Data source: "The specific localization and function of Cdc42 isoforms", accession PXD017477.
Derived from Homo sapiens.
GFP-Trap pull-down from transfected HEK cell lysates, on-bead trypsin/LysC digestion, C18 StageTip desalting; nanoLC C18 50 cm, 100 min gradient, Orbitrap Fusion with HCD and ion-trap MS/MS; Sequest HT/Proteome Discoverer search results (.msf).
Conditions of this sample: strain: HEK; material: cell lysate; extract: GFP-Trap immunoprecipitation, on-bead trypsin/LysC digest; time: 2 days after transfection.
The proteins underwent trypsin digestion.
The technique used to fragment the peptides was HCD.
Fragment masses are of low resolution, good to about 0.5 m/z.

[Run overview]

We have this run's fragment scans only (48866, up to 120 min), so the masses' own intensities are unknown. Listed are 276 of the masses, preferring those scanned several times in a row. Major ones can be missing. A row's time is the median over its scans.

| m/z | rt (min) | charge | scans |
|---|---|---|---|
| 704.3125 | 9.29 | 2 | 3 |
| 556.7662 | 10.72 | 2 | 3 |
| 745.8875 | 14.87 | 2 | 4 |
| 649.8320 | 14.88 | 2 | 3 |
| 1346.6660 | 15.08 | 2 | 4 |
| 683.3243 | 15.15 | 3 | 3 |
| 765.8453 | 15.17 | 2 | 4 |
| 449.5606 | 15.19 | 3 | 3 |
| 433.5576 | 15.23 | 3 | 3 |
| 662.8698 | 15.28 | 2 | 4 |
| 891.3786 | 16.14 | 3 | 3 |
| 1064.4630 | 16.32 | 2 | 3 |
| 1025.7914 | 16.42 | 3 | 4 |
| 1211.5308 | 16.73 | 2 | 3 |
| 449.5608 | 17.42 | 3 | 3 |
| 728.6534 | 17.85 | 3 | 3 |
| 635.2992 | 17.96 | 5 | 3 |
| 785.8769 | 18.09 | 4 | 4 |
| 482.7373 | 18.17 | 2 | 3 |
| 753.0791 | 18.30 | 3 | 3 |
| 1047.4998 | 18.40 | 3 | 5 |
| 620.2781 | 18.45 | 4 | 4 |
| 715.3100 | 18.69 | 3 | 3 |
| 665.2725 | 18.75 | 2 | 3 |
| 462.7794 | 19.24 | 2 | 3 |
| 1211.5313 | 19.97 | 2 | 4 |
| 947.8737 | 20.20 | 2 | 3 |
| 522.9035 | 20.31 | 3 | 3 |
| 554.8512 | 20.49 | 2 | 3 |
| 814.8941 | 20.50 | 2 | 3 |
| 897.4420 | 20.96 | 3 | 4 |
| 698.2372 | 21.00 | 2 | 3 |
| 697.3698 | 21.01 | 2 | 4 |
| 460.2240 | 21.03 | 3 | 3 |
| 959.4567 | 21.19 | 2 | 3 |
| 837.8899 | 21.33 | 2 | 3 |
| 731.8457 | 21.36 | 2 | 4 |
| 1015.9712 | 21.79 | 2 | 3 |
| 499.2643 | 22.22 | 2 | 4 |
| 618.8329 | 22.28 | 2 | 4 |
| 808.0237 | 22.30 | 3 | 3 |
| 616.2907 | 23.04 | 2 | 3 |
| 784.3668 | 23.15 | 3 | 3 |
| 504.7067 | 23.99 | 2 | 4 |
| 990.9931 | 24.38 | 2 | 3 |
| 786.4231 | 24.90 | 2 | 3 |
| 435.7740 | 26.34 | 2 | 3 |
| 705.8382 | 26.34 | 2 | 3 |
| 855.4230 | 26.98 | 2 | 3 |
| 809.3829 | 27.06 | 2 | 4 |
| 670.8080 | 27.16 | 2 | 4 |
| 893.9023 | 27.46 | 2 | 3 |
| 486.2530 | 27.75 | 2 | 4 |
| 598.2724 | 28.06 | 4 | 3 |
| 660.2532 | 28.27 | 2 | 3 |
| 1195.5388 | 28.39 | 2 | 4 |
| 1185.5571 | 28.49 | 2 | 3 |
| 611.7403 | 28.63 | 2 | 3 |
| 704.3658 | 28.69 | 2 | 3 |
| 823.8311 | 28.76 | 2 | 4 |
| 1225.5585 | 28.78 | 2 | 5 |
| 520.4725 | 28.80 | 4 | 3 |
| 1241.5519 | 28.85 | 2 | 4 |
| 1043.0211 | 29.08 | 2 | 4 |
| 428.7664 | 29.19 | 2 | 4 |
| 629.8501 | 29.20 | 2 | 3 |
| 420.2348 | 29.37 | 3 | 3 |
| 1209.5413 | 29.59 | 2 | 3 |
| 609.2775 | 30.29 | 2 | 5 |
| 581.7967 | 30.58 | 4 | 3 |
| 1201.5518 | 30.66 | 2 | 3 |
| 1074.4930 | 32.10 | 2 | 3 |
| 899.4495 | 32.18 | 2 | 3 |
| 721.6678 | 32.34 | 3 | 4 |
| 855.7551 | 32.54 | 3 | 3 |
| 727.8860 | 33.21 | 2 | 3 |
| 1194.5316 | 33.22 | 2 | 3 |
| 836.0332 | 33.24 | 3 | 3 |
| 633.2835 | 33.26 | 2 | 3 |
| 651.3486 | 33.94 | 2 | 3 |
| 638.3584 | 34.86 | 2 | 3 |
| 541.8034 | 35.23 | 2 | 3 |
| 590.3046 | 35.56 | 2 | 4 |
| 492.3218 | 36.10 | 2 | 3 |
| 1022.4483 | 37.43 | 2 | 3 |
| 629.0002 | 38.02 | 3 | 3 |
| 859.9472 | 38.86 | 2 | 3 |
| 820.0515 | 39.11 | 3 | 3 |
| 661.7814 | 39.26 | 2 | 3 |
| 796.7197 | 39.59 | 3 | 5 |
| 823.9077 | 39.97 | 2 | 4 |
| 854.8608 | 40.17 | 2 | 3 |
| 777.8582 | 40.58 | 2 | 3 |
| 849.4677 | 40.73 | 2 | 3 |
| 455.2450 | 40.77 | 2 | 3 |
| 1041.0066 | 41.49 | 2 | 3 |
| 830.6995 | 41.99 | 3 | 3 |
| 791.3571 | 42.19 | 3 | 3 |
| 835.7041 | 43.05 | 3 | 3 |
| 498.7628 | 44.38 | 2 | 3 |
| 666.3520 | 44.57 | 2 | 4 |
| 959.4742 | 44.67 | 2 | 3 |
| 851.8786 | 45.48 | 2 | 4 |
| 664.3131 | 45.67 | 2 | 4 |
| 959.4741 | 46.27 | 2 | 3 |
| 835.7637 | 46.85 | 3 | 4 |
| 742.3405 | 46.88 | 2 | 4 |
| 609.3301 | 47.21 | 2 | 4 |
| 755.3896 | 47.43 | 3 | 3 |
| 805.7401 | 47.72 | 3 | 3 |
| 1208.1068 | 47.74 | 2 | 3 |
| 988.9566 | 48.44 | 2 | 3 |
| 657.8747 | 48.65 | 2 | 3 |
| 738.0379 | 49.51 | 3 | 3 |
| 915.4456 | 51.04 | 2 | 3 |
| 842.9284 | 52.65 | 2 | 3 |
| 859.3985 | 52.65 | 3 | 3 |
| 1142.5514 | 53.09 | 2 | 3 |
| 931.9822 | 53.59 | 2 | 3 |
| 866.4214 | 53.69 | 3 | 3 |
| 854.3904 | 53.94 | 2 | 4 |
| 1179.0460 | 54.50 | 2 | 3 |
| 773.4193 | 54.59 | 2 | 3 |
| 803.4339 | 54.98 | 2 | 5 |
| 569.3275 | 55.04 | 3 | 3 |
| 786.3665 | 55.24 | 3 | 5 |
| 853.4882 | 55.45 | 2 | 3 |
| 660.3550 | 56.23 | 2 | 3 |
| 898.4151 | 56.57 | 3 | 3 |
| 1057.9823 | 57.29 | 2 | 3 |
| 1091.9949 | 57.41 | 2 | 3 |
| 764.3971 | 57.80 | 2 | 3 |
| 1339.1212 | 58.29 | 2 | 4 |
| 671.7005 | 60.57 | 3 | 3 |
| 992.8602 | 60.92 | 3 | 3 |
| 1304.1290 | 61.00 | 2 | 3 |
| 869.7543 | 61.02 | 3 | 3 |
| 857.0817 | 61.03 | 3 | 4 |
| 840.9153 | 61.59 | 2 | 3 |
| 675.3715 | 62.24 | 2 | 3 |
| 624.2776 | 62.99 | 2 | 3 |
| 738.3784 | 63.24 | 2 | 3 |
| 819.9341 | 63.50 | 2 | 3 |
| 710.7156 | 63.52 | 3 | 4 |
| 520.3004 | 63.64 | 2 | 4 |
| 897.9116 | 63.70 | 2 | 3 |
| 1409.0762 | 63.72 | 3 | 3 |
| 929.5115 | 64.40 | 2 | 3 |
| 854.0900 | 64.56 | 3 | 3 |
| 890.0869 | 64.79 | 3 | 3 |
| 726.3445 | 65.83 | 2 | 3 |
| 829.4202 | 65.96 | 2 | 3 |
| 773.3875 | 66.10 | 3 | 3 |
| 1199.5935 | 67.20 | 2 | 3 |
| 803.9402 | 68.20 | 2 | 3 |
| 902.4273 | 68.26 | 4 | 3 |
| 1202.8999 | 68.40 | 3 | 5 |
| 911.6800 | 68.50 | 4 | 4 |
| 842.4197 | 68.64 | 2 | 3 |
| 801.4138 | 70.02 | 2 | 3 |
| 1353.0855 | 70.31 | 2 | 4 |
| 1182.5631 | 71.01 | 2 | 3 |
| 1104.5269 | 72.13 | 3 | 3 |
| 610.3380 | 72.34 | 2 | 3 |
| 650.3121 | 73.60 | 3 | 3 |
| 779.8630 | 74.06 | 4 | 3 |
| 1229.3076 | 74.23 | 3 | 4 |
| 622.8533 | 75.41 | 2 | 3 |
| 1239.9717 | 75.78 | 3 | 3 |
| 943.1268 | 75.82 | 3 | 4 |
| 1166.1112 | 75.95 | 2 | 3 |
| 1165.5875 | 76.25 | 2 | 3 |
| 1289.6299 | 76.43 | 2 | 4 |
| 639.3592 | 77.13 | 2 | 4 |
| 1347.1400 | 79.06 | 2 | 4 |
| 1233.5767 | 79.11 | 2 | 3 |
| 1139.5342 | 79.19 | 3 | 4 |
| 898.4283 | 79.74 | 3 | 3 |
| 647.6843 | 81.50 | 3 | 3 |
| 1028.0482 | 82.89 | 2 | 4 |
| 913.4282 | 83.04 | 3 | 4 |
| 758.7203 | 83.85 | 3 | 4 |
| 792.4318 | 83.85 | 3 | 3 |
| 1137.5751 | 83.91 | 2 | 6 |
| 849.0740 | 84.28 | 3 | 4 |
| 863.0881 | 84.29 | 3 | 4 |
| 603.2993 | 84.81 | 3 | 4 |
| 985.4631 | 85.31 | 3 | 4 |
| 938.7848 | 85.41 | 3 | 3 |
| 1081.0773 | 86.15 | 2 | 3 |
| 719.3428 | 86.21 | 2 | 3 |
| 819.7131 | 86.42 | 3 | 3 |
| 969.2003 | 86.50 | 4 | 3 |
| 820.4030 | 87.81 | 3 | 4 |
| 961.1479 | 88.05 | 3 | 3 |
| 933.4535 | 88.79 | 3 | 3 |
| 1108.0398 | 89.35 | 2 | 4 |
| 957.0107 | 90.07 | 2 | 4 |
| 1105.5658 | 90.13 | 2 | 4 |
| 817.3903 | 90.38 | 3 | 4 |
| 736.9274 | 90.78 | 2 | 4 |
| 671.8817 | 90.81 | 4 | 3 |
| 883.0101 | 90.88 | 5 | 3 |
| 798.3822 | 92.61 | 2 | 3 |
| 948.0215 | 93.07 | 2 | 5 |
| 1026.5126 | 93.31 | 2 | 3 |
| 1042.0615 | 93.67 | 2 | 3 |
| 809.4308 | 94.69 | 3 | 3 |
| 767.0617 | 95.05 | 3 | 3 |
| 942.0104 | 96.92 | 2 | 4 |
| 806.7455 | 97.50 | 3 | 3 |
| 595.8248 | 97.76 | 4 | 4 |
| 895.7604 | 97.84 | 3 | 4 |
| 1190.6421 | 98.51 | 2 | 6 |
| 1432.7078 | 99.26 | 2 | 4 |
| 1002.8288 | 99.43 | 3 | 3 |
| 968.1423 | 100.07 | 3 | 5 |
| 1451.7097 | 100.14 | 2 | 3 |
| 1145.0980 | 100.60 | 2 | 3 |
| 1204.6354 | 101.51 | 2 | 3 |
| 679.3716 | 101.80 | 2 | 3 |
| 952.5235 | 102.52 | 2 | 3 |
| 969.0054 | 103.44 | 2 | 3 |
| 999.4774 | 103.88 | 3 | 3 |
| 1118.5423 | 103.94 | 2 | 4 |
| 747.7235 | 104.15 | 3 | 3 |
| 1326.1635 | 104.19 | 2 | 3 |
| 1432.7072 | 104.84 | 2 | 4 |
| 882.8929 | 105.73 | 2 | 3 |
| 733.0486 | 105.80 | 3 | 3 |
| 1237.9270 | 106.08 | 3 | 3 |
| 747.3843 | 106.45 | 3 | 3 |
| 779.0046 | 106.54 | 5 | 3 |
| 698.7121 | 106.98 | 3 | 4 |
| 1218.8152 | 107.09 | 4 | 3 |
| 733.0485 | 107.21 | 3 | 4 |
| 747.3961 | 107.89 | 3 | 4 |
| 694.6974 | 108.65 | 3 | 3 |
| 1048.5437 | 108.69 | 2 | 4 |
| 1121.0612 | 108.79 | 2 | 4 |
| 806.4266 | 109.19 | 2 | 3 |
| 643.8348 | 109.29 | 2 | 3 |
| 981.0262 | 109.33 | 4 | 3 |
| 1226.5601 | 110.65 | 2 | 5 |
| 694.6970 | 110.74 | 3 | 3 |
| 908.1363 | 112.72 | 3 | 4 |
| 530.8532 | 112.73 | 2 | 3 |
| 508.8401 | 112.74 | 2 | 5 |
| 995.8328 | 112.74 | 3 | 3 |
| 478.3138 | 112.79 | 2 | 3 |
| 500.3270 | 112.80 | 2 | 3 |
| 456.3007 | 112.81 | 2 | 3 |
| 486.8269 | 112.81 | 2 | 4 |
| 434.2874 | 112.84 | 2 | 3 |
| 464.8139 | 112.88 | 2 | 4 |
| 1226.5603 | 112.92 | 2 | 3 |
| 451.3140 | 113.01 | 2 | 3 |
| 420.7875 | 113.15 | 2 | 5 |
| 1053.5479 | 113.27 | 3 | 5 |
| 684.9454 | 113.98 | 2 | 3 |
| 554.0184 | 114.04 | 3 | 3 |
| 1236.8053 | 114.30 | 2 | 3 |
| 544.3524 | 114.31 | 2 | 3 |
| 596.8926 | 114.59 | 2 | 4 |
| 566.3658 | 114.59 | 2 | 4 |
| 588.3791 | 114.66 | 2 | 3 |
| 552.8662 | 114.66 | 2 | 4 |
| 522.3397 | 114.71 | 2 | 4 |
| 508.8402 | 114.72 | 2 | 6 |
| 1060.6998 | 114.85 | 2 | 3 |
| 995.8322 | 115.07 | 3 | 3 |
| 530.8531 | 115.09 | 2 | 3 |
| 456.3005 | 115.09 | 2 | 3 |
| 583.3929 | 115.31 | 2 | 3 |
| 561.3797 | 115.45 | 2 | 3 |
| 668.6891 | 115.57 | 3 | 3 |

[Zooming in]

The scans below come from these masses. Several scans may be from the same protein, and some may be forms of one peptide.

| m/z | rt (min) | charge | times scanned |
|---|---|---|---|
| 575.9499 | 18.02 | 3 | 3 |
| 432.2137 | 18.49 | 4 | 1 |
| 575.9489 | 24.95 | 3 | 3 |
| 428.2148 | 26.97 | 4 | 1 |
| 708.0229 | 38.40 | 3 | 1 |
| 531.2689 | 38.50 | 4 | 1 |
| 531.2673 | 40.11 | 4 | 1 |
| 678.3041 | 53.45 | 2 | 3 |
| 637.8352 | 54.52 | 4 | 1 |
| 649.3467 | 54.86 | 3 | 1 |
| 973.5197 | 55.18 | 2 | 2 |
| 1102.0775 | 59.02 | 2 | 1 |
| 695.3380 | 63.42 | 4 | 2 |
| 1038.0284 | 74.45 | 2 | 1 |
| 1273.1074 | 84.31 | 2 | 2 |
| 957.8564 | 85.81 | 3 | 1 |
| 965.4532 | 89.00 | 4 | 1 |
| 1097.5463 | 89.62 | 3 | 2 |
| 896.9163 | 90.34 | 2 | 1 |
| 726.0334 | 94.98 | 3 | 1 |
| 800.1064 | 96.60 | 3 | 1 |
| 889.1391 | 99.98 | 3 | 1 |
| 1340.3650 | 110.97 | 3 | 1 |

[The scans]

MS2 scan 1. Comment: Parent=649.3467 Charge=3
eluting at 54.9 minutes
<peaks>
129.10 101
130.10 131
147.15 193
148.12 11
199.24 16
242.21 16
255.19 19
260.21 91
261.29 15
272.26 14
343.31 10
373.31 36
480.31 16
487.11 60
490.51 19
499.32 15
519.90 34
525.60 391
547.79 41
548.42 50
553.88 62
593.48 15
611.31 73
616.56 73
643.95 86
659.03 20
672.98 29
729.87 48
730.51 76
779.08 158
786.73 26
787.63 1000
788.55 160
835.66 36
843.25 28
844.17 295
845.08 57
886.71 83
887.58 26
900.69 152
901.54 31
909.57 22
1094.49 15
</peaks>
Identified fragments: 129.10: y_1-H2O | 130.10: y_1-NH3 | 147.15: y_1 | 260.21: y_2 | 272.26: b_2 | 373.31: y_3 | 487.11: b_11(3+) | 525.60: b_12(3+) | 547.79: b_8(2+) | 611.31: y_14(3+) | 616.56: b_9(2+) | 672.98: b_10(2+) | 729.87: b_11(2+) | 787.63: b_12(2+) | 844.17: b_13(2+) | 900.69: b_14(2+) | 1094.49: b_8
Proposed peptide: DRLQYFRDHINDIIK
How sure: high, 99%
Protein: Ras GTPase-activating-like protein IQGAP1 (IQGAP1, P46940)

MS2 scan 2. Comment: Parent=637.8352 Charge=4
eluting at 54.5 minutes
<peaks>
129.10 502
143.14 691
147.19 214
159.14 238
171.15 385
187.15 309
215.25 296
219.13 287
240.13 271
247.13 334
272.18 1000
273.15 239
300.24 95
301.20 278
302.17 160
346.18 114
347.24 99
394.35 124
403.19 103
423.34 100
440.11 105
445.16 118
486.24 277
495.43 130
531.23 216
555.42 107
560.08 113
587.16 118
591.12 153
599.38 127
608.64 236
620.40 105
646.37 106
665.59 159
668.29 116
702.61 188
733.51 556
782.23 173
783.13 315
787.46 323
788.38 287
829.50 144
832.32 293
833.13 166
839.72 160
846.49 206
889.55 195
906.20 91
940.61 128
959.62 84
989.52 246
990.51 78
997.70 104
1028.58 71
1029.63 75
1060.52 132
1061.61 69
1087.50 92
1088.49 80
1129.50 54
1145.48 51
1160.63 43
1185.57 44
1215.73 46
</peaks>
Identified fragments: 129.10: y_1-H2O | 143.14: a_2 | 147.19: y_1 | 159.14: immonium W | 171.15: b_2 | 403.19: y_3 | 531.23: y_4 | 555.42: b_5 | 560.08: y_13(3+) | 599.38: y_10-H2O(2+) | 608.64: y_10(2+) | 646.37: y_5 | 733.51: y_6 | 829.50: y_7-NH3 | 839.72: y_13(2+) | 846.49: y_7 | 940.61: y_15(2+) | 959.62: y_8 | 997.70: y_16(2+) | 1029.63: a_9 | 1087.50: y_9 | 1088.49: y_9 isotope | 1215.73: y_10
Proposed peptide: GLQQQNSDWYLKQLLSDKQQK
How sure: high, 99%
Protein: Ras GTPase-activating-like protein IQGAP1 (IQGAP1, P46940)

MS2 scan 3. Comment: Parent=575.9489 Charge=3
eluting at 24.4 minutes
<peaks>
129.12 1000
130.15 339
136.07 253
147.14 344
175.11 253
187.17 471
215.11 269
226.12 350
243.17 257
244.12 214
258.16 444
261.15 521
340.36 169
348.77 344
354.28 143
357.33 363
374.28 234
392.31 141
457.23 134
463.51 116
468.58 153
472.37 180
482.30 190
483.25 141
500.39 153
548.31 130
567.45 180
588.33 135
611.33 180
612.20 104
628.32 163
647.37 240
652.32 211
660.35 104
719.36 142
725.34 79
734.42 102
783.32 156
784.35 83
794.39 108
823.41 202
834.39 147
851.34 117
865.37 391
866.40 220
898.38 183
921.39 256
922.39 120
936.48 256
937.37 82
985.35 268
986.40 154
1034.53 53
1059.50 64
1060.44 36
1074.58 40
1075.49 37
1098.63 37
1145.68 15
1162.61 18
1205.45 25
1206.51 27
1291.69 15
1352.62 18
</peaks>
Identified fragments: 129.12: y_1-H2O | 147.14: y_1 | 215.11: a_2 | 226.12: b_2-NH3 | 243.17: b_2 | 261.15: y_2 | 354.28: b_3-NH3 | 374.28: y_3 | 392.31: y_6(2+) | 472.37: b_8(2+) | 482.30: b_4-H2O | 500.39: b_4 | 611.33: b_10(2+) or b_5-NH3 | 628.32: b_5 | 652.32: y_5 | 783.32: y_6 | 784.35: y_6 isotope | 898.38: y_7 | 985.35: y_8 | 986.40: y_8 isotope | 1074.58: b_9 | 1098.63: y_9 | 1352.62: b_11
Proposed peptide: KNKEQLSDMM(ox)MINK
How sure: low, 60%
Other contenders: KNKEQLSDMMM(ox)INK (low, 40%)
Too few site-determining ions to place the modification firmly.
Protein: Ras GTPase-activating-like protein IQGAP1 (IQGAP1, P46940)

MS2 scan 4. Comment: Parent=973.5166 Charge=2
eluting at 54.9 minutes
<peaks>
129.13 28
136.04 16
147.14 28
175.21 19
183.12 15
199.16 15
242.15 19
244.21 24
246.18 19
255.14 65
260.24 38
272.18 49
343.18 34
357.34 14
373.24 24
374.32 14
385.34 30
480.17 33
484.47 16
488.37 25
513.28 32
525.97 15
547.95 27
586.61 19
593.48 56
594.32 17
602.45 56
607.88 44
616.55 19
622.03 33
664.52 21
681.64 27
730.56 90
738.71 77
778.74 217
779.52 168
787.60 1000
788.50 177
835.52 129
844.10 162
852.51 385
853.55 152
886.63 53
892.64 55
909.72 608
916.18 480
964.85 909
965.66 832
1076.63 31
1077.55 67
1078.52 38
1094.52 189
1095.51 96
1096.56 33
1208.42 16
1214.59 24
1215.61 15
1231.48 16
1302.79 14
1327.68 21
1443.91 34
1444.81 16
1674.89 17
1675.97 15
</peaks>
Same neutral mass as scan 1, at another charge and at about the same time. The peaks in common include scan 1's b_2, b_8, b_8(2+), b_12(2+), b_13(2+), y_1, y_2 and y_3.
Identified fragments: 129.13: y_1-H2O | 147.14: y_1 | 244.21: a_2 | 255.14: b_2-NH3 | 260.24: y_2 | 272.18: b_2 | 373.24: y_3 | 385.34: b_3 | 488.37: y_4 | 513.28: b_4 | 547.95: b_8(2+) | 602.45: y_5 | 778.74: b_12-H2O(2+) or b_12-NH3(2+) | 787.60: b_12(2+) | 835.52: y_7-NH3 | 844.10: b_13(2+) | 852.51: y_7 | 853.55: y_7 isotope | 916.18: y_14(2+) | 964.85: precursor-H2O(2+) | 1076.63: b_8-H2O | 1077.55: b_8-NH3 | 1078.52: b_8-NH3 isotope | 1094.52: b_8 | 1095.51: b_8 isotope | 1214.59: b_9-NH3 | 1215.61: b_9-NH3 isotope | 1327.68: b_10-NH3
Proposed peptide: DRLQYFRDHINDIIK
How sure: high, 98%
Protein: Ras GTPase-activating-like protein IQGAP1 (IQGAP1, P46940)

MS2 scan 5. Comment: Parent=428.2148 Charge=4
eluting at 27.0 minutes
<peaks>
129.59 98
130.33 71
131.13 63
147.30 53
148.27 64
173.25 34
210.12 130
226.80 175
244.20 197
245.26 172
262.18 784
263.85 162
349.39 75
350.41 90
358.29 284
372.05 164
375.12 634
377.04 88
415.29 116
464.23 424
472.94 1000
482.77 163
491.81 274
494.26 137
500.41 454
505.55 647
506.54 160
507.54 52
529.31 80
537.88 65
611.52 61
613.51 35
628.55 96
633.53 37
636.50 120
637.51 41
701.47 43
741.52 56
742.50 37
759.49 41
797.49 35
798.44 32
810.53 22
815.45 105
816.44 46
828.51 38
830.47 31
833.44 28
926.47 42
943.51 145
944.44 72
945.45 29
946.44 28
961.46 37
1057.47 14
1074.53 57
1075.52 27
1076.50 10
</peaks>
Identified fragments: 130.33: y_1-NH3 | 147.30: y_1 | 244.20: y_2-NH3 | 500.41: b_4 | 505.55: y_4 | 506.54: y_4 isotope | 537.88: b_9(2+) | 611.52: b_5-NH3 | 628.55: b_5 | 636.50: y_5 | 637.51: y_5 isotope | 741.52: b_6 | 810.53: b_7-H2O | 828.51: b_7 | 943.51: b_8 | 944.44: b_8 isotope | 1074.53: b_9 | 1075.52: b_9 isotope
Proposed peptide: KNKEQLSDMMMINK
How sure: high, 99%
Protein: Ras GTPase-activating-like protein IQGAP1 (IQGAP1, P46940)

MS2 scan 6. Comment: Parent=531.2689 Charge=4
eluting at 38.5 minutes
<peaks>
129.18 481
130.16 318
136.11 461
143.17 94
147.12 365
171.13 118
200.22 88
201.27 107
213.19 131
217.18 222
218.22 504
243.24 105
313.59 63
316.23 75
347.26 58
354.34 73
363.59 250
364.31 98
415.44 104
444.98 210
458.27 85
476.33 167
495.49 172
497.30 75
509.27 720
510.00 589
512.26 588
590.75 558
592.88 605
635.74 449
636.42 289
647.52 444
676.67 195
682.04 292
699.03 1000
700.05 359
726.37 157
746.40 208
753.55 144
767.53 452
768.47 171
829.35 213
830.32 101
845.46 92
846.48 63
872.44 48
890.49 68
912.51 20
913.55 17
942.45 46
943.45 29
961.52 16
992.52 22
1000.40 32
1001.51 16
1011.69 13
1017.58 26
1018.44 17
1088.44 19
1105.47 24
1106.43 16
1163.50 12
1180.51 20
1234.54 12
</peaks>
Identified fragments: 129.18: a_1 or y_1-H2O | 136.11: immonium Y | 147.12: y_1 | 200.22: y_2-H2O | 201.27: y_2-NH3 | 218.22: y_2 | 347.26: y_3 | 415.44: y_7(2+) | 444.98: b_7(2+) | 458.27: y_4-H2O | 476.33: y_4 | 509.27: b_8(2+) | 512.26: b_12(3+) | 590.75: b_9(2+) | 592.88: b_14(3+) | 635.74: b_15(3+) | 636.42: b_5-H2O | 647.52: b_10(2+) | 699.03: b_11(2+) | 726.37: y_6 | 767.53: b_12(2+) | 829.35: y_7 | 830.32: y_7 isotope | 942.45: y_8 | 943.45: y_8 isotope | 1000.40: b_8-NH3 | 1001.51: b_8-NH3 isotope | 1017.58: b_8 | 1018.44: b_8 isotope | 1105.47: y_9 | 1106.43: y_9 isotope | 1180.51: b_9 | 1234.54: y_10
Proposed peptide: RRQNVAYEYLCHLEEAK
How sure: fairly high, 90%
Protein: Ras GTPase-activating-like protein IQGAP1 (IQGAP1, P46940)

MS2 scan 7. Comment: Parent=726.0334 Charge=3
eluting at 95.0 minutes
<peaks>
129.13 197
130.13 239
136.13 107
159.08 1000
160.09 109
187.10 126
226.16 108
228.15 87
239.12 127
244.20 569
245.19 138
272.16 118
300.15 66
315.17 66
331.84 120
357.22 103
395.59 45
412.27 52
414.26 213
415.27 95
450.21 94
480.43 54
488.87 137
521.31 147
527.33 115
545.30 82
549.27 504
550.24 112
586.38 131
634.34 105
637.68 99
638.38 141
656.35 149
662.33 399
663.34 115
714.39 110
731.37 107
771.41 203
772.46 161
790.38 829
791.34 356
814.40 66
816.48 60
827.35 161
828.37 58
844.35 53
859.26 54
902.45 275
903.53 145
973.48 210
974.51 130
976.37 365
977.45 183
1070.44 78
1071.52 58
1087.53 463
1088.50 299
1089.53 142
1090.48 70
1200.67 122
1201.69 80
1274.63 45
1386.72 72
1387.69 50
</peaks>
Identified fragments: 129.13: y_1-H2O | 130.13: y_1-NH3 | 159.08: immonium W | 226.16: y_2-H2O | 239.12: b_2 | 244.20: y_2 | 331.84: b_6(2+) | 357.22: y_3 | 395.59: b_7(2+) | 414.26: y_4 | 450.21: b_4 | 488.87: b_8(2+) | 527.33: y_5 | 545.30: b_9(2+) | 549.27: b_5 | 550.24: b_5 isotope | 634.34: a_6 | 637.68: b_11(2+) | 656.35: y_6 | 662.33: b_6 | 663.34: b_6 isotope | 771.41: y_7 | 790.38: b_7 | 791.34: b_7 isotope | 814.40: y_14(2+) | 816.48: b_14-H2O(2+) | 902.45: y_8 | 903.53: y_8 isotope | 973.48: y_9 | 974.51: y_9 isotope | 976.37: b_8 | 977.45: b_8 isotope | 1070.44: y_10-NH3 | 1087.53: y_10 | 1088.50: y_10 isotope | 1200.67: y_11 | 1201.69: y_11 isotope | 1274.63: b_11 | 1386.72: y_12
Proposed peptide: HTD(-h2o)NVIQWLNAMDEIGLPK
How sure: fairly high, 85%
Protein: Ras GTPase-activating-like protein IQGAP1 (IQGAP1, P46940)

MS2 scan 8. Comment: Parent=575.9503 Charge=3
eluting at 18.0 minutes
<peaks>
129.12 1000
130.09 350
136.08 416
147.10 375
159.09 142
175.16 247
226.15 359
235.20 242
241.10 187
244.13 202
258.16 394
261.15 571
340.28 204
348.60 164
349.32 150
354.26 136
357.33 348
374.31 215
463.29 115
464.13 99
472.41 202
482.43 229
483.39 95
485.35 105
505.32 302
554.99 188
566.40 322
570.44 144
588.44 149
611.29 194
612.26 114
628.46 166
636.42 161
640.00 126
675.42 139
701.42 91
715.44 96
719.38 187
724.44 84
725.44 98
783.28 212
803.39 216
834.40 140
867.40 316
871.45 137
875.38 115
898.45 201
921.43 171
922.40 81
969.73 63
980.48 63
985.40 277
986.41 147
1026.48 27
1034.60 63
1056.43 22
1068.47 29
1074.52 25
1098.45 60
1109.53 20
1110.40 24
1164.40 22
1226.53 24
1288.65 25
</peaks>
Compared with scan 5, this peptide measures about 16.00 Da heavier. Shared peaks include that scan's b_5, y_1, y_4 and y_5.
Identified fragments: 129.12: y_1-H2O | 147.10: y_1 | 226.15: b_2-NH3 | 244.13: y_2-NH3 | 261.15: y_2 | 354.26: b_3-NH3 | 374.31: y_3 | 463.29: b_8-H2O(2+) | 472.41: b_8(2+) | 505.32: y_4 | 611.29: b_10(2+) or b_5-NH3 | 628.46: b_5 | 636.42: y_5 | 724.44: b_6-NH3 or b_12-H2O(2+) | 783.28: y_6 | 898.45: y_7 | 985.40: y_8 | 986.41: y_8 isotope | 1098.45: y_9 | 1226.53: y_10
Proposed peptide: KNKEQLSDM(ox)MMINK
How sure: medium, 70%
Other contenders: KNKEQLSDMM(ox)MINK (very low, 25%)
Too few site-determining ions to place the modification firmly.
Protein: Ras GTPase-activating-like protein IQGAP1 (IQGAP1, P46940)

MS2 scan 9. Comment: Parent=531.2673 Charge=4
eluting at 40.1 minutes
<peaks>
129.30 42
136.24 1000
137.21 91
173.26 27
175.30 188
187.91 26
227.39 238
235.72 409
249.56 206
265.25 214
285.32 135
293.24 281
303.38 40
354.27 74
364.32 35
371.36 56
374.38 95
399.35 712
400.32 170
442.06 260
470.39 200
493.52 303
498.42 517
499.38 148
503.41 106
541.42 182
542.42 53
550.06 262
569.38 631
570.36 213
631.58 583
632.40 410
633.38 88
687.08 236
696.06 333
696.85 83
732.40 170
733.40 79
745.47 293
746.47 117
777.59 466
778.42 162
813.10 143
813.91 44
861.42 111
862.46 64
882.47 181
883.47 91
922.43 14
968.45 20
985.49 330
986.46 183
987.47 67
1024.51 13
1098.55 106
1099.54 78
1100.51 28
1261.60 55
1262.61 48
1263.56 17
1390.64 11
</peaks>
Identified fragments: 129.30: a_1 | 136.24: immonium Y | 175.30: y_1 | 187.91: y_3(2+) | 249.56: b_4(2+) | 285.32: b_2 or b_5(2+) | 303.38: y_2 | 371.36: a_3 | 374.38: y_3 | 399.35: b_3 | 400.32: b_3 isotope | 442.06: y_7(2+) | 470.39: a_4 | 493.52: y_8(2+) | 498.42: b_4 | 499.38: b_4 isotope | 503.41: y_4 | 550.06: y_9(2+) | 569.38: b_5 or b_9(2+) | 631.58: y_10(2+) | 687.08: y_11-H2O(2+) | 696.06: y_11(2+) | 732.40: b_6 | 733.40: b_6 isotope | 745.47: y_6 | 746.47: y_6 isotope | 777.59: y_12(2+) | 813.10: y_13(2+) | 861.42: b_7 | 882.47: y_7 | 883.47: y_7 isotope | 985.49: y_8 | 986.46: y_8 isotope | 1024.51: b_8 | 1098.55: y_9 | 1099.54: y_9 isotope | 1261.60: y_10 | 1262.61: y_10 isotope | 1390.64: y_11
Proposed peptide: RQNVAYEYLCHLEEAKR
How sure: fairly high, 90%
Protein: Ras GTPase-activating-like protein IQGAP1 (IQGAP1, P46940)

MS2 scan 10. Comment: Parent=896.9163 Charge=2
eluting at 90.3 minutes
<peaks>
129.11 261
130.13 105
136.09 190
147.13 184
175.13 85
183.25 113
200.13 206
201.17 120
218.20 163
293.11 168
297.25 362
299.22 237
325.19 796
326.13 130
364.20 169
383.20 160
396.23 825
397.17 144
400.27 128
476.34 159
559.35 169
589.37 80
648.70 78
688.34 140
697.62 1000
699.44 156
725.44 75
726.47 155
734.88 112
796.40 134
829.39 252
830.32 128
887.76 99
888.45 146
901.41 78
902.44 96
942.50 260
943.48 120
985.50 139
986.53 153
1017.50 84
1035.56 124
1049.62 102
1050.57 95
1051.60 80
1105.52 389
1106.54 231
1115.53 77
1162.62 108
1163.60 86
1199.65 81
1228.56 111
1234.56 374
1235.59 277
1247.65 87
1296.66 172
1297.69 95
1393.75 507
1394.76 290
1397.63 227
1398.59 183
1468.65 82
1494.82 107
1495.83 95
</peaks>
Relative to scan 6, the neutral mass is about 329.23 Da lighter. The peaks in common include scan 6's y_1, y_2, y_4, y_6, y_7, y_8, y_9 and y_10. Shifted by that mass: scan 6's b_8 to 688.34 (b_6 here).
Identified fragments: 129.11: y_1-H2O | 136.09: immonium Y | 147.13: y_1 | 200.13: y_2-H2O | 218.20: y_2 | 297.25: a_3 | 325.19: b_3 | 396.23: b_4 | 397.17: b_4 isotope | 476.34: y_4 | 559.35: b_5 | 589.37: y_5 | 688.34: b_6 | 699.44: y_11(2+) | 726.47: y_6 | 734.88: y_12(2+) | 829.39: y_7 | 830.32: y_7 isotope | 887.76: precursor-H2O(2+) | 942.50: y_8 | 943.48: y_8 isotope | 1105.52: y_9 | 1106.54: y_9 isotope | 1234.56: y_10 | 1235.59: y_10 isotope | 1397.63: y_11 | 1398.59: y_11 isotope | 1468.65: y_12
Proposed peptide: [-17.0265]-QNVAYEYLCHLEEAK
How sure: fairly high, 90%
Protein: Ras GTPase-activating-like protein IQGAP1 (IQGAP1, P46940)

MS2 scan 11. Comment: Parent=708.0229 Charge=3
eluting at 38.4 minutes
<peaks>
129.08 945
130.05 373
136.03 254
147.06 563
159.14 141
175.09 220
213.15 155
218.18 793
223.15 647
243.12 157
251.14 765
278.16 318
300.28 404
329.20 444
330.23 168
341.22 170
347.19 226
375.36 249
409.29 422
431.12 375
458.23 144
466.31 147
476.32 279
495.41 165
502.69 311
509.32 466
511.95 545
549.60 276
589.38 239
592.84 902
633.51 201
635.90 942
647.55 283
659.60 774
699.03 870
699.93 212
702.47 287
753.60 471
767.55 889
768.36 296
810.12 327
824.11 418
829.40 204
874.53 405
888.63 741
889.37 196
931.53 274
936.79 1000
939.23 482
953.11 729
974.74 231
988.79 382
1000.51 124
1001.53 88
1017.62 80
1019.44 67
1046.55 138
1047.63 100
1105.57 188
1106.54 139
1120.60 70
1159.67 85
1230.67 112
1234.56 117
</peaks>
Same neutral mass as scan 6, at another charge and at about the same time. Shared peaks include scan 6's b_15(3+), y_1, y_2, y_3, y_4, y_7, y_9 and y_10.
Identified fragments: 129.08: a_1 or y_1-H2O | 136.03: immonium Y | 147.06: y_1 | 218.18: y_2 | 278.16: b_4(2+) | 347.19: y_3 | 458.23: y_4-H2O | 476.32: y_4 | 509.32: b_8(2+) | 511.95: b_12(3+) | 589.38: y_5 | 592.84: b_14(3+) | 635.90: b_15(3+) | 647.55: b_10(2+) | 659.60: b_16(3+) | 699.03: b_11(2+) | 767.55: b_12(2+) | 824.11: b_13(2+) | 829.40: y_7 | 888.63: b_14(2+) or b_7 | 953.11: b_15(2+) | 974.74: y_16-H2O(2+) | 988.79: b_16(2+) | 1017.62: b_8 | 1105.57: y_9 | 1106.54: y_9 isotope | 1234.56: y_10
Proposed peptide: RRQNVAYEYLCHLEEAK
How sure: fairly high, 90%
Protein: Ras GTPase-activating-like protein IQGAP1 (IQGAP1, P46940)

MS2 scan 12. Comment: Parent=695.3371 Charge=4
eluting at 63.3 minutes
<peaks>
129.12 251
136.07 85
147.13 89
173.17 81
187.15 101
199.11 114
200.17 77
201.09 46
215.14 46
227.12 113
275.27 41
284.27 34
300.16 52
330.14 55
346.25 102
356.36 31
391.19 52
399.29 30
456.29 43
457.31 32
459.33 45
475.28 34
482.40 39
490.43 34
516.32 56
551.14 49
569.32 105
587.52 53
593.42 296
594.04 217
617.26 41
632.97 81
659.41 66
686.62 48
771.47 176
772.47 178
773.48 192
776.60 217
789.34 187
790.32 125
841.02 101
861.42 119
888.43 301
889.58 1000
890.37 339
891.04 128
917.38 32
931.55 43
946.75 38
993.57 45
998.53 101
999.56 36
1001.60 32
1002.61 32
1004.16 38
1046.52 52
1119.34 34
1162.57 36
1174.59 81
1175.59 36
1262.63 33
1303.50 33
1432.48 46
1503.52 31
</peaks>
Identified fragments: 129.12: y_1-H2O | 136.07: immonium Y | 147.13: y_1 | 275.27: y_2 | 300.16: b_3 | 330.14: y_6(2+) | 346.25: y_3 | 399.29: b_4 | 456.29: b_5 | 475.28: y_4 | 569.32: b_6 | 593.42: y_16(3+) | 659.41: y_6 | 771.47: b_8-H2O | 776.60: y_14(2+) | 789.34: b_8 | 841.02: y_15(2+) | 861.42: y_8 | 888.43: b_9 | 889.58: y_16(2+) | 891.04: b_17(2+) | 998.53: y_9 | 999.56: y_9 isotope | 1001.60: b_10 | 1262.63: y_11
Proposed peptide: SPDVGLYGVIPECGETYHSDLAEAKK
How sure: fairly high, 90%
Protein: Ras GTPase-activating-like protein IQGAP1 (IQGAP1, P46940)

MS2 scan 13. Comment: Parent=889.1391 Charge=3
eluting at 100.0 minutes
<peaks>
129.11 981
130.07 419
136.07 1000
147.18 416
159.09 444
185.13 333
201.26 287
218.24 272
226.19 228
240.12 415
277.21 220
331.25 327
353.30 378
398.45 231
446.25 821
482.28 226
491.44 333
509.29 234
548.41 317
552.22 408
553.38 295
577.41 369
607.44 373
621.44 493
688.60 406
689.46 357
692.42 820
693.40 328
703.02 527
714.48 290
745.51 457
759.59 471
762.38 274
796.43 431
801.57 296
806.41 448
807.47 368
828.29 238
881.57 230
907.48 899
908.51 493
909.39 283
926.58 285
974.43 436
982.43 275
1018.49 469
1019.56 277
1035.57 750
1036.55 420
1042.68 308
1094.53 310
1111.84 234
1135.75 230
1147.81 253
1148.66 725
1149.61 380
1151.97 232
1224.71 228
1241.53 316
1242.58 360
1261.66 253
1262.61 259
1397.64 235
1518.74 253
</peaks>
Identified fragments: 129.11: y_1-H2O | 136.07: immonium Y | 147.18: y_1 | 218.24: y_2 | 240.12: b_2 | 277.21: b_5(2+) | 331.25: y_3 | 353.30: b_3 | 482.28: b_4 | 491.44: b_8(2+) | 621.44: b_10(2+) | 692.42: y_6 | 693.40: y_6 isotope | 703.02: b_11(2+) | 759.59: b_12(2+) | 806.41: y_7 | 907.48: y_8 | 908.51: y_8 isotope | 1035.57: y_9 | 1036.55: y_9 isotope | 1094.53: b_9 | 1148.66: y_10 | 1149.61: y_10 isotope | 1224.71: b_20(2+) or b_10-NH3 | 1241.53: b_10 | 1261.66: y_11
Proposed peptide: E(-h2o)KLEAYQHLFYLLQTNPTYLAK
How sure: medium, 80%
Other contenders: EKLE(-h2o)AYQHLFYLLQTNPTYLAK (very low, 10%)
Too few site-determining ions to place the modification firmly.
Protein: Ras GTPase-activating-like protein IQGAP1 (IQGAP1, P46940)

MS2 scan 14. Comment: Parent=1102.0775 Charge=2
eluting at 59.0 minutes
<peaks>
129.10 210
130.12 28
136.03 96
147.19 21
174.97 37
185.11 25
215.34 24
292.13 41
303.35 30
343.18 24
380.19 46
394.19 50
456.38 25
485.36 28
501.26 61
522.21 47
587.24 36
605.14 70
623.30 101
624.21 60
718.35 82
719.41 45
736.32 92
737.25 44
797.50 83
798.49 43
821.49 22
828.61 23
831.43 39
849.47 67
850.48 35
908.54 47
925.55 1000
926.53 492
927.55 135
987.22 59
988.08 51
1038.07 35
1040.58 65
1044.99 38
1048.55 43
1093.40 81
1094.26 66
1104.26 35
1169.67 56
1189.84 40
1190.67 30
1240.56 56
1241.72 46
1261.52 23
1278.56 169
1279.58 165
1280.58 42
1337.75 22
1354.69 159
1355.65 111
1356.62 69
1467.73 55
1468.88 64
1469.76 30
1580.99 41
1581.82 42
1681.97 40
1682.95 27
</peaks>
Identified fragments: 129.10: y_1-H2O | 136.03: immonium Y | 147.19: y_1 | 394.19: b_3 | 501.26: y_4 | 522.21: b_4 | 605.14: b_5-H2O | 623.30: b_5 | 718.35: b_6-H2O | 736.32: b_6 | 737.25: b_6 isotope | 821.49: a_7 | 828.61: y_7 | 831.43: b_7-H2O | 849.47: b_7 | 850.48: b_7 isotope | 908.54: y_8-NH3 | 925.55: y_8 | 926.53: y_8 isotope | 987.22: y_17(2+) | 1040.58: y_9 | 1093.40: precursor-H2O(2+) | 1169.67: y_10 | 1240.56: y_11 | 1241.72: y_11 isotope | 1261.52: b_11-NH3 | 1278.56: b_11 | 1279.58: b_11 isotope | 1337.75: y_12-NH3 | 1354.69: y_12 | 1355.65: y_12 isotope | 1467.73: y_13 | 1580.99: y_14 | 1581.82: y_14 isotope | 1681.97: y_15 | 1682.95: y_15 isotope
Proposed peptide: DDYKTLINAEDPPMVVVRK
How sure: high, 99%
Protein: Ras GTPase-activating-like protein IQGAP1 (IQGAP1, P46940)

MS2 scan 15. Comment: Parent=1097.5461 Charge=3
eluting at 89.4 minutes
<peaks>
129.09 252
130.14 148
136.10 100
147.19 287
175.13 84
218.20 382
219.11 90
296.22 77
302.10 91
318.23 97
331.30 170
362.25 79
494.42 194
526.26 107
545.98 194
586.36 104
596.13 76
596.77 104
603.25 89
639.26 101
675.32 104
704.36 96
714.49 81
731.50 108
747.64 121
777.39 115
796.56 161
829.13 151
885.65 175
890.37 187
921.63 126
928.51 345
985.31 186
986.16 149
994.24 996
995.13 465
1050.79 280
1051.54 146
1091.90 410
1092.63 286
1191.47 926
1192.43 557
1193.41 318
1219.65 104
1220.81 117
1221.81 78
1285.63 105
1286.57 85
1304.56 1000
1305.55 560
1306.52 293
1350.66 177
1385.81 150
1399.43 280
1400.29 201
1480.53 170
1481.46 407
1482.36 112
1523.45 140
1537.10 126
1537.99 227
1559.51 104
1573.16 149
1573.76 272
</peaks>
Identified fragments: 129.09: a_1 or y_1-H2O | 136.10: immonium Y | 147.19: y_1 | 218.20: y_2 | 302.10: b_4(2+) | 331.30: y_3 | 494.42: y_4 | 545.98: y_10(2+) | 596.13: b_10(2+) | 603.25: b_4 | 731.50: y_13(2+) | 777.39: b_6 | 890.37: b_7 | 994.24: y_18(2+) | 1050.79: y_19(2+) | 1091.90: precursor-H2O(3+) | 1191.47: b_10 | 1192.43: b_10 isotope | 1219.65: y_11 | 1304.56: b_11 | 1305.55: b_11 isotope | 1399.43: b_25(2+) | 1537.10: b_27(2+) | 1573.16: b_28(2+)
Proposed peptide: RWMEACLGEDLPPTTELEEGLRNGVYLAK
How sure: fairly high, 90%
Protein: Ras GTPase-activating-like protein IQGAP1 (IQGAP1, P46940)

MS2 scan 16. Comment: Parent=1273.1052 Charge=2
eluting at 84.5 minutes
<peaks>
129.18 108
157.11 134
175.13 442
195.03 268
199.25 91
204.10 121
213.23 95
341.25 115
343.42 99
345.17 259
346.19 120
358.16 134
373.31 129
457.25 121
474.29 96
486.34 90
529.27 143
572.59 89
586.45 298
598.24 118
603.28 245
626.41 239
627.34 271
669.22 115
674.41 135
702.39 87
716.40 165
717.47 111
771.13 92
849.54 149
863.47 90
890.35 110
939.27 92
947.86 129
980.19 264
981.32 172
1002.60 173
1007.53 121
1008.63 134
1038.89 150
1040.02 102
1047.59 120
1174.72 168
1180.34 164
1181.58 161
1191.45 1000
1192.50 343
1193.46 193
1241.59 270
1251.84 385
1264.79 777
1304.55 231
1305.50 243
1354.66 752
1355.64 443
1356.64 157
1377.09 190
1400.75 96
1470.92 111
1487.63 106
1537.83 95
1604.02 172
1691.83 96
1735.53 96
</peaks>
Against scan 15, this peptide measures about 745.42 Da lighter. Recurring here: that scan's b_7, b_10 and b_11.
Identified fragments: 129.18: a_1 | 157.11: y_1-H2O | 175.13: y_1 | 345.17: y_3 | 457.25: y_4-NH3 or b_3-NH3 | 474.29: y_4 or b_3 | 603.28: y_5 or b_4 | 674.41: b_5 | 716.40: y_6 | 890.35: b_7 | 1047.59: y_9 | 1191.45: b_10 | 1192.50: b_10 isotope | 1241.59: y_11 | 1304.55: b_11 | 1354.66: y_12 | 1355.64: y_12 isotope
Proposed peptide: RWMEACLGEDLPPTTELEEGLR
How sure: fairly high, 90%
Protein: Ras GTPase-activating-like protein IQGAP1 (IQGAP1, P46940)

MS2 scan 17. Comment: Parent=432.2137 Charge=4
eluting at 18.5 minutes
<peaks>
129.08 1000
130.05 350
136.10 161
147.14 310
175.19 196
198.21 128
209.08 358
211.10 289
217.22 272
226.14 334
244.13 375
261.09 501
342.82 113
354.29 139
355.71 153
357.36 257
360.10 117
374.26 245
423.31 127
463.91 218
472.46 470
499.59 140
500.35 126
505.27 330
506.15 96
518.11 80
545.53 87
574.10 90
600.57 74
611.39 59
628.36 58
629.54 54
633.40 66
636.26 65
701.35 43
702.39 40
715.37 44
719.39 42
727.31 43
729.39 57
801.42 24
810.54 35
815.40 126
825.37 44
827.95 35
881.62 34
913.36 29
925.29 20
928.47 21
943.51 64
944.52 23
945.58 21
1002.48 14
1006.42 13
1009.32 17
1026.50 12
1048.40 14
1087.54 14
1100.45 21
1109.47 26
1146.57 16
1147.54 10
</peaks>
Compared with scan 5, the neutral mass is about 16.00 Da heavier. The peaks in common include scan 5's b_5, b_8, y_1, y_4 and y_5.
Identified fragments: 129.08: y_1-H2O | 147.14: y_1 | 226.14: b_2-NH3 | 244.13: y_2-NH3 | 261.09: y_2 | 354.29: b_3-NH3 | 374.26: y_3 | 472.46: b_8(2+) | 505.27: y_4 | 506.15: y_4 isotope | 628.36: b_5 | 636.26: y_5 | 810.54: b_7-H2O | 943.51: b_8 | 944.52: b_8 isotope
Proposed peptide: KNKEQLSDM(ox)MMINK
How sure: fairly high, 95%
Protein: Ras GTPase-activating-like protein IQGAP1 (IQGAP1, P46940)

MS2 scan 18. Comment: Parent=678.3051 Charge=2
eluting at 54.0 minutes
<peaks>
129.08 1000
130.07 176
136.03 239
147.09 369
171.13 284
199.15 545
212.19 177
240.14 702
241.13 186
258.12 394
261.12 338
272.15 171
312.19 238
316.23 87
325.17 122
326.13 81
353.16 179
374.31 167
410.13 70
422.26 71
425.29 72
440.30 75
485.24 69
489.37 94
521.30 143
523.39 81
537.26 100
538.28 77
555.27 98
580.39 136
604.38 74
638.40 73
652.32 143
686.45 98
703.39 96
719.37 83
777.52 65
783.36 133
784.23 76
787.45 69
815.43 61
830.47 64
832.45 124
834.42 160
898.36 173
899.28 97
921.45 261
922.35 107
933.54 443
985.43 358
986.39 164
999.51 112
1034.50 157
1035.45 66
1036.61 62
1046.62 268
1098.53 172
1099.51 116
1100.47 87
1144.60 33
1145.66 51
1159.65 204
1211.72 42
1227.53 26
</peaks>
Compared with scan 17, this peptide measures about 370.23 Da lighter. The peaks in common include that scan's y_1, y_2 and y_3. Moved by the same mass: scan 17's b_5 to 258.12 (b_2 here).
Identified fragments: 129.08: y_1-H2O | 147.09: y_1 | 240.14: b_2-H2O | 258.12: b_2 | 261.12: y_2 | 353.16: b_3-H2O | 374.31: y_3 | 440.30: b_4-H2O | 521.30: y_4 | 555.27: b_5-H2O | 652.32: y_5 | 783.36: y_6 | 784.23: y_6 isotope | 898.36: y_7 | 899.28: y_7 isotope | 985.43: y_8 | 986.39: y_8 isotope | 1098.53: y_9 | 1099.51: y_9 isotope
Proposed peptide: EQLSDMMM(ox)INK
How sure: fairly high, 95%
Protein: Ras GTPase-activating-like protein IQGAP1 (IQGAP1, P46940)

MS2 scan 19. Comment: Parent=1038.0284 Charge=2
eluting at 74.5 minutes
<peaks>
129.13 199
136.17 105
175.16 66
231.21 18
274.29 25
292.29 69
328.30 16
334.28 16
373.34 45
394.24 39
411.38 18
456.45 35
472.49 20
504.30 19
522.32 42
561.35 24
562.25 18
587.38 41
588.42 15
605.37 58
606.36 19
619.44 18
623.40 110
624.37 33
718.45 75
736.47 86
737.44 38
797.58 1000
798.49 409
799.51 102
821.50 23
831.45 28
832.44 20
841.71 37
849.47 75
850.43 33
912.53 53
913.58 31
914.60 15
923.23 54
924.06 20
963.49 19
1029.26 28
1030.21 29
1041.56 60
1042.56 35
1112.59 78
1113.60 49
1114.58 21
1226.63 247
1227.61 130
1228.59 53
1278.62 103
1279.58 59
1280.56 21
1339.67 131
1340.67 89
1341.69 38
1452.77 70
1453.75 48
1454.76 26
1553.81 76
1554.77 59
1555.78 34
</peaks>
Compared with scan 14, this peptide measures about 128.10 Da lighter. Shared peaks include that scan's b_3, b_4, b_5, b_6, b_7 and b_11. Moved by the same mass: that scan's y_4 to 373.34 (y_3 here), y_8 to 797.58 (y_7 here), y_9 to 912.53 (y_8 here), y_10 to 1041.56 (y_9 here), y_11 to 1112.59 (y_10 here).
Identified fragments: 136.17: immonium Y | 175.16: y_1 | 274.29: y_2 | 373.34: y_3 | 394.24: b_3 | 504.30: b_4-H2O | 522.32: b_4 | 605.37: b_5-H2O | 623.40: b_5 | 624.37: b_5 isotope | 718.45: b_6-H2O | 736.47: b_6 | 737.44: b_6 isotope | 797.58: y_7 | 798.49: y_7 isotope | 821.50: a_7 | 831.45: b_7-H2O | 841.71: y_15(2+) | 849.47: b_7 | 850.43: b_7 isotope | 912.53: y_8 | 913.58: y_8 isotope | 923.23: y_16(2+) | 963.49: b_8 | 1029.26: precursor-H2O(2+) | 1041.56: y_9 | 1042.56: y_9 isotope | 1112.59: y_10 | 1113.60: y_10 isotope | 1226.63: y_11 | 1227.61: y_11 isotope | 1278.62: b_11 | 1279.58: b_11 isotope | 1339.67: y_12 | 1340.67: y_12 isotope | 1452.77: y_13 | 1453.75: y_13 isotope | 1553.81: y_14 | 1554.77: y_14 isotope
Proposed peptide: DDYKTLINAEDPPMVVVR
How sure: high, 99%
Protein: Ras GTPase-activating-like protein IQGAP1 (IQGAP1, P46940)

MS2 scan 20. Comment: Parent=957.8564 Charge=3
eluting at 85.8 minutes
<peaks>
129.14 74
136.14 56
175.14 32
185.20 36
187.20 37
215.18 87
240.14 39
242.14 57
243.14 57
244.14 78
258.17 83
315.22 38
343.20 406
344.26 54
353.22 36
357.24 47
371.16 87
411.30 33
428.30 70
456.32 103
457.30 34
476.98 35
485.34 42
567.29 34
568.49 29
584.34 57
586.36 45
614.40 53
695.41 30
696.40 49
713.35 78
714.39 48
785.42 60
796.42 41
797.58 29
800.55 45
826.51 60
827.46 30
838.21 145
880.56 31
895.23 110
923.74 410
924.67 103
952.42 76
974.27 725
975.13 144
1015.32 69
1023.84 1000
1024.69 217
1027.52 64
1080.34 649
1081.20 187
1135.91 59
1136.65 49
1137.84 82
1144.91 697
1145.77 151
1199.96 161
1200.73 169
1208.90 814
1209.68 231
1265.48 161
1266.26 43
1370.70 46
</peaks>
Identified fragments: 175.14: y_1 | 187.20: a_2 | 215.18: b_2 | 315.22: a_3 | 343.20: b_3 | 428.30: a_4 | 456.32: b_4 | 457.30: b_4 isotope | 567.29: b_5-NH3 | 584.34: b_5 | 695.41: b_6-H2O | 696.40: b_6-NH3 | 713.35: b_6 | 714.39: b_6 isotope | 826.51: b_7 | 827.46: b_7 isotope | 838.21: y_15(2+) | 895.23: y_16(2+) | 923.74: y_17(2+) | 974.27: y_18(2+) | 1023.84: y_19(2+) | 1080.34: y_20(2+) | 1136.65: y_10 | 1144.91: y_21(2+) | 1199.96: y_22-H2O(2+) | 1208.90: y_22(2+) | 1265.48: y_23(2+)
Proposed peptide: VDQIQEIVTGNPTVIKMVVSFNRGAR
How sure: fairly high, 90%
Protein: Ras GTPase-activating-like protein IQGAP1 (IQGAP1, P46940)

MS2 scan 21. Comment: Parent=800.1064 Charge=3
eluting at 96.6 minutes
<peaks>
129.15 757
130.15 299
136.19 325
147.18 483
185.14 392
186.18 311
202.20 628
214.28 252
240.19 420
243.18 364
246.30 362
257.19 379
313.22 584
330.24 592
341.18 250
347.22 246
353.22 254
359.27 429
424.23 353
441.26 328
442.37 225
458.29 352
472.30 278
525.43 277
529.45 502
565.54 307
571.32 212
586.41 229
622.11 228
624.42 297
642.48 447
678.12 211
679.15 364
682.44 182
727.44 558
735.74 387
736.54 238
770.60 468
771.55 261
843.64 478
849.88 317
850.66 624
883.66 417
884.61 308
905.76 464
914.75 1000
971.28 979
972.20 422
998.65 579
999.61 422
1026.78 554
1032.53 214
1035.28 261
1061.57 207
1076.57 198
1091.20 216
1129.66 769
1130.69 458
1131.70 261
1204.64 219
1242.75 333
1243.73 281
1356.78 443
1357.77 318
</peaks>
Identified fragments: 129.15: y_1-H2O | 147.18: y_1 | 202.20: b_2 | 246.30: y_2 | 330.24: b_3 | 341.18: y_3-H2O | 359.27: y_3 | 458.29: b_4 | 472.30: y_4 | 529.45: y_5 | 565.54: y_10(2+) | 571.32: b_5 | 622.11: y_11(2+) | 624.42: y_6-H2O | 642.48: y_6 | 679.15: y_12(2+) | 682.44: b_6-H2O | 735.74: y_13(2+) | 770.60: y_7 | 771.55: y_7 isotope | 849.88: y_15(2+) | 883.66: y_8 | 914.75: y_16(2+) | 971.28: y_17(2+) | 998.65: y_9 | 999.61: y_9 isotope | 1035.28: y_18(2+) | 1129.66: y_10 | 1130.69: y_10 isotope | 1242.75: y_11 | 1243.73: y_11 isotope | 1356.78: y_12 | 1357.77: y_12 isotope
Proposed peptide: SNQQLENDLNLMDIKIGLLVK
How sure: high, 99%
Protein: Ras GTPase-activating-like protein IQGAP1 (IQGAP1, P46940)

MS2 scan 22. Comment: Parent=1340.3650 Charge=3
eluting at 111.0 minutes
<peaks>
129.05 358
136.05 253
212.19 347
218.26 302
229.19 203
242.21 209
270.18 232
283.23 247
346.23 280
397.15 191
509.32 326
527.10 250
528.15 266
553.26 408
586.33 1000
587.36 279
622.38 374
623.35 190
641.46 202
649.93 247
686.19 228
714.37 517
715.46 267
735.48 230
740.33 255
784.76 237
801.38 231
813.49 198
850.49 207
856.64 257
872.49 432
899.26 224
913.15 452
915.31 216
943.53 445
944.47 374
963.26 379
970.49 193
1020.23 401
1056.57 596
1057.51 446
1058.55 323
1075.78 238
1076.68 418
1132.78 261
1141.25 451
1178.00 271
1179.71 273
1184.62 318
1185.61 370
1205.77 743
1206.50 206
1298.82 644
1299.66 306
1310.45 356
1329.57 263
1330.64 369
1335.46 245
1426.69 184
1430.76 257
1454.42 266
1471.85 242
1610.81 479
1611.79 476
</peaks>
Identified fragments: 129.05: a_1 or y_1-H2O | 136.05: immonium Y | 218.26: y_2 | 242.21: a_2 | 270.18: b_2 | 346.23: y_3 | 509.32: y_4 | 553.26: b_5 | 622.38: y_5 | 623.35: y_5 isotope | 649.93: b_12(2+) | 735.48: y_6 | 801.38: b_7 | 850.49: y_7 | 856.64: b_16(2+) | 872.49: b_8 | 913.15: b_17(2+) | 943.53: b_9 | 1056.57: b_10 | 1057.51: b_10 isotope | 1184.62: b_11 | 1298.82: b_12 | 1299.66: b_12 isotope | 1310.45: b_24(2+) | 1329.57: y_11 | 1430.76: b_27-H2O(2+) | 1610.81: y_14 | 1611.79: y_14 isotope
Proposed peptide: RIPADTFAALKNPNAMLVNLEEPLASTYQDILYQAK
How sure: high, 99%
Protein: Ras GTPase-activating-like protein IQGAP1 (IQGAP1, P46940)

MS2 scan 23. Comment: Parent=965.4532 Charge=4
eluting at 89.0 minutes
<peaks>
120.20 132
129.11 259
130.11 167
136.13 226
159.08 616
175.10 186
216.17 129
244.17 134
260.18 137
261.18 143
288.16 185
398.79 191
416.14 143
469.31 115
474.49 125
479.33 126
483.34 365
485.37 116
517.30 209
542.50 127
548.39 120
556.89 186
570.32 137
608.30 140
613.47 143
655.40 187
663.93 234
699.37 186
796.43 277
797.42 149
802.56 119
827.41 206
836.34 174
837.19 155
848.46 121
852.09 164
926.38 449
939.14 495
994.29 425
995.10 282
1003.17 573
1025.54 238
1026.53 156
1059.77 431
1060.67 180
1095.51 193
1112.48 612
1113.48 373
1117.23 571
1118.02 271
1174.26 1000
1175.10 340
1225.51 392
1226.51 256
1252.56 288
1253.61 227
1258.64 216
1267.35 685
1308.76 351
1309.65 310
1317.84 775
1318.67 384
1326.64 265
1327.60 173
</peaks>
Identified fragments: 159.08: immonium W | 175.10: y_1 | 479.33: b_5 | 483.34: b_9(2+) | 556.89: b_10(2+) | 570.32: y_4 | 608.30: b_6 | 613.47: b_11(2+) | 663.93: b_12(2+) | 699.37: y_5 | 802.56: y_13(2+) | 827.41: y_6 | 836.34: b_8 | 852.09: y_14(2+) | 926.38: y_7 | 939.14: y_16(2+) | 1003.17: y_17(2+) | 1025.54: y_8 | 1026.53: y_8 isotope | 1059.77: y_18(2+) | 1095.51: b_10-NH3 | 1112.48: b_10 | 1113.48: b_10 isotope | 1117.23: y_19(2+) | 1174.26: y_20(2+) | 1225.51: b_11 | 1226.51: b_11 isotope | 1252.56: y_10 | 1253.61: y_10 isotope | 1267.35: y_21(2+) | 1317.84: y_22(2+) | 1326.64: b_12 | 1327.60: b_12 isotope
Proposed peptide: AQAHAENNEFITWNDIQACVDHVNLVVQEEHER
How sure: fairly high, 90%
Protein: Ras GTPase-activating-like protein IQGAP1 (IQGAP1, P46940)

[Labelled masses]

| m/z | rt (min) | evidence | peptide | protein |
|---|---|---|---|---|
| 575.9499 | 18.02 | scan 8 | KNKEQLSDM(ox)MMINK (site uncertain) | IQGAP1 |
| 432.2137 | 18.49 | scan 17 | KNKEQLSDM(ox)MMINK | IQGAP1 |
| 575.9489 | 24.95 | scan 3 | KNKEQLSDMM(ox)MINK (site uncertain) | IQGAP1 |
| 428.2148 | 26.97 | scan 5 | KNKEQLSDMMMINK | IQGAP1 |
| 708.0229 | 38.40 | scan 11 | RRQNVAYEYLCHLEEAK | IQGAP1 |
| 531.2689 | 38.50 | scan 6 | RRQNVAYEYLCHLEEAK | IQGAP1 |
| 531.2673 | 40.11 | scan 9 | RQNVAYEYLCHLEEAKR | IQGAP1 |
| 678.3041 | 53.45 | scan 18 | EQLSDMMM(ox)INK | IQGAP1 |
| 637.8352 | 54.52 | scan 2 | GLQQQNSDWYLKQLLSDKQQK | IQGAP1 |
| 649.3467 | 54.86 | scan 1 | DRLQYFRDHINDIIK | IQGAP1 |
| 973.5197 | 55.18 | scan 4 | DRLQYFRDHINDIIK | IQGAP1 |
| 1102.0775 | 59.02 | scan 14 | DDYKTLINAEDPPMVVVRK | IQGAP1 |
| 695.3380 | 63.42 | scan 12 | SPDVGLYGVIPECGETYHSDLAEAKK | IQGAP1 |
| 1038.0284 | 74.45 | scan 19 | DDYKTLINAEDPPMVVVR | IQGAP1 |
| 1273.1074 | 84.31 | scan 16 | RWMEACLGEDLPPTTELEEGLR | IQGAP1 |
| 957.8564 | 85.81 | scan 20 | VDQIQEIVTGNPTVIKMVVSFNRGAR | IQGAP1 |
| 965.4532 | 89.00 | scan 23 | AQAHAENNEFITWNDIQACVDHVNLVVQEEHER | IQGAP1 |
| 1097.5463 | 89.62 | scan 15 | RWMEACLGEDLPPTTELEEGLRNGVYLAK | IQGAP1 |
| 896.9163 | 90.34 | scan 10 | [-17.0265]-QNVAYEYLCHLEEAK | IQGAP1 |
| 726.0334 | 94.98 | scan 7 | HTD(-h2o)NVIQWLNAMDEIGLPK | IQGAP1 |
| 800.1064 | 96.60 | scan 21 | SNQQLENDLNLMDIKIGLLVK | IQGAP1 |
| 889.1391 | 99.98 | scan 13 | E(-h2o)KLEAYQHLFYLLQTNPTYLAK (site uncertain) | IQGAP1 |
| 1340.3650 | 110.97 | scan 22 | RIPADTFAALKNPNAMLVNLEEPLASTYQDILYQAK | IQGAP1 |

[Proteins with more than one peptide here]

- Scans 1, 2, 3, 4, 5, 6, 7, 8, 9, 10, 11, 12, 13, 14, 15, 16, 17, 18, 19, 20, 21, 22 and 23: 18 peptides of Ras GTPase-activating-like protein IQGAP1 (IQGAP1, P46940). These scans cover residues 35-80, 112-130, 231-266, 337-357, 506-538, 648-673, 827-841, 853-871, 902-922, 940-953, 967-988 and 1038-1063 of its 1657 residues.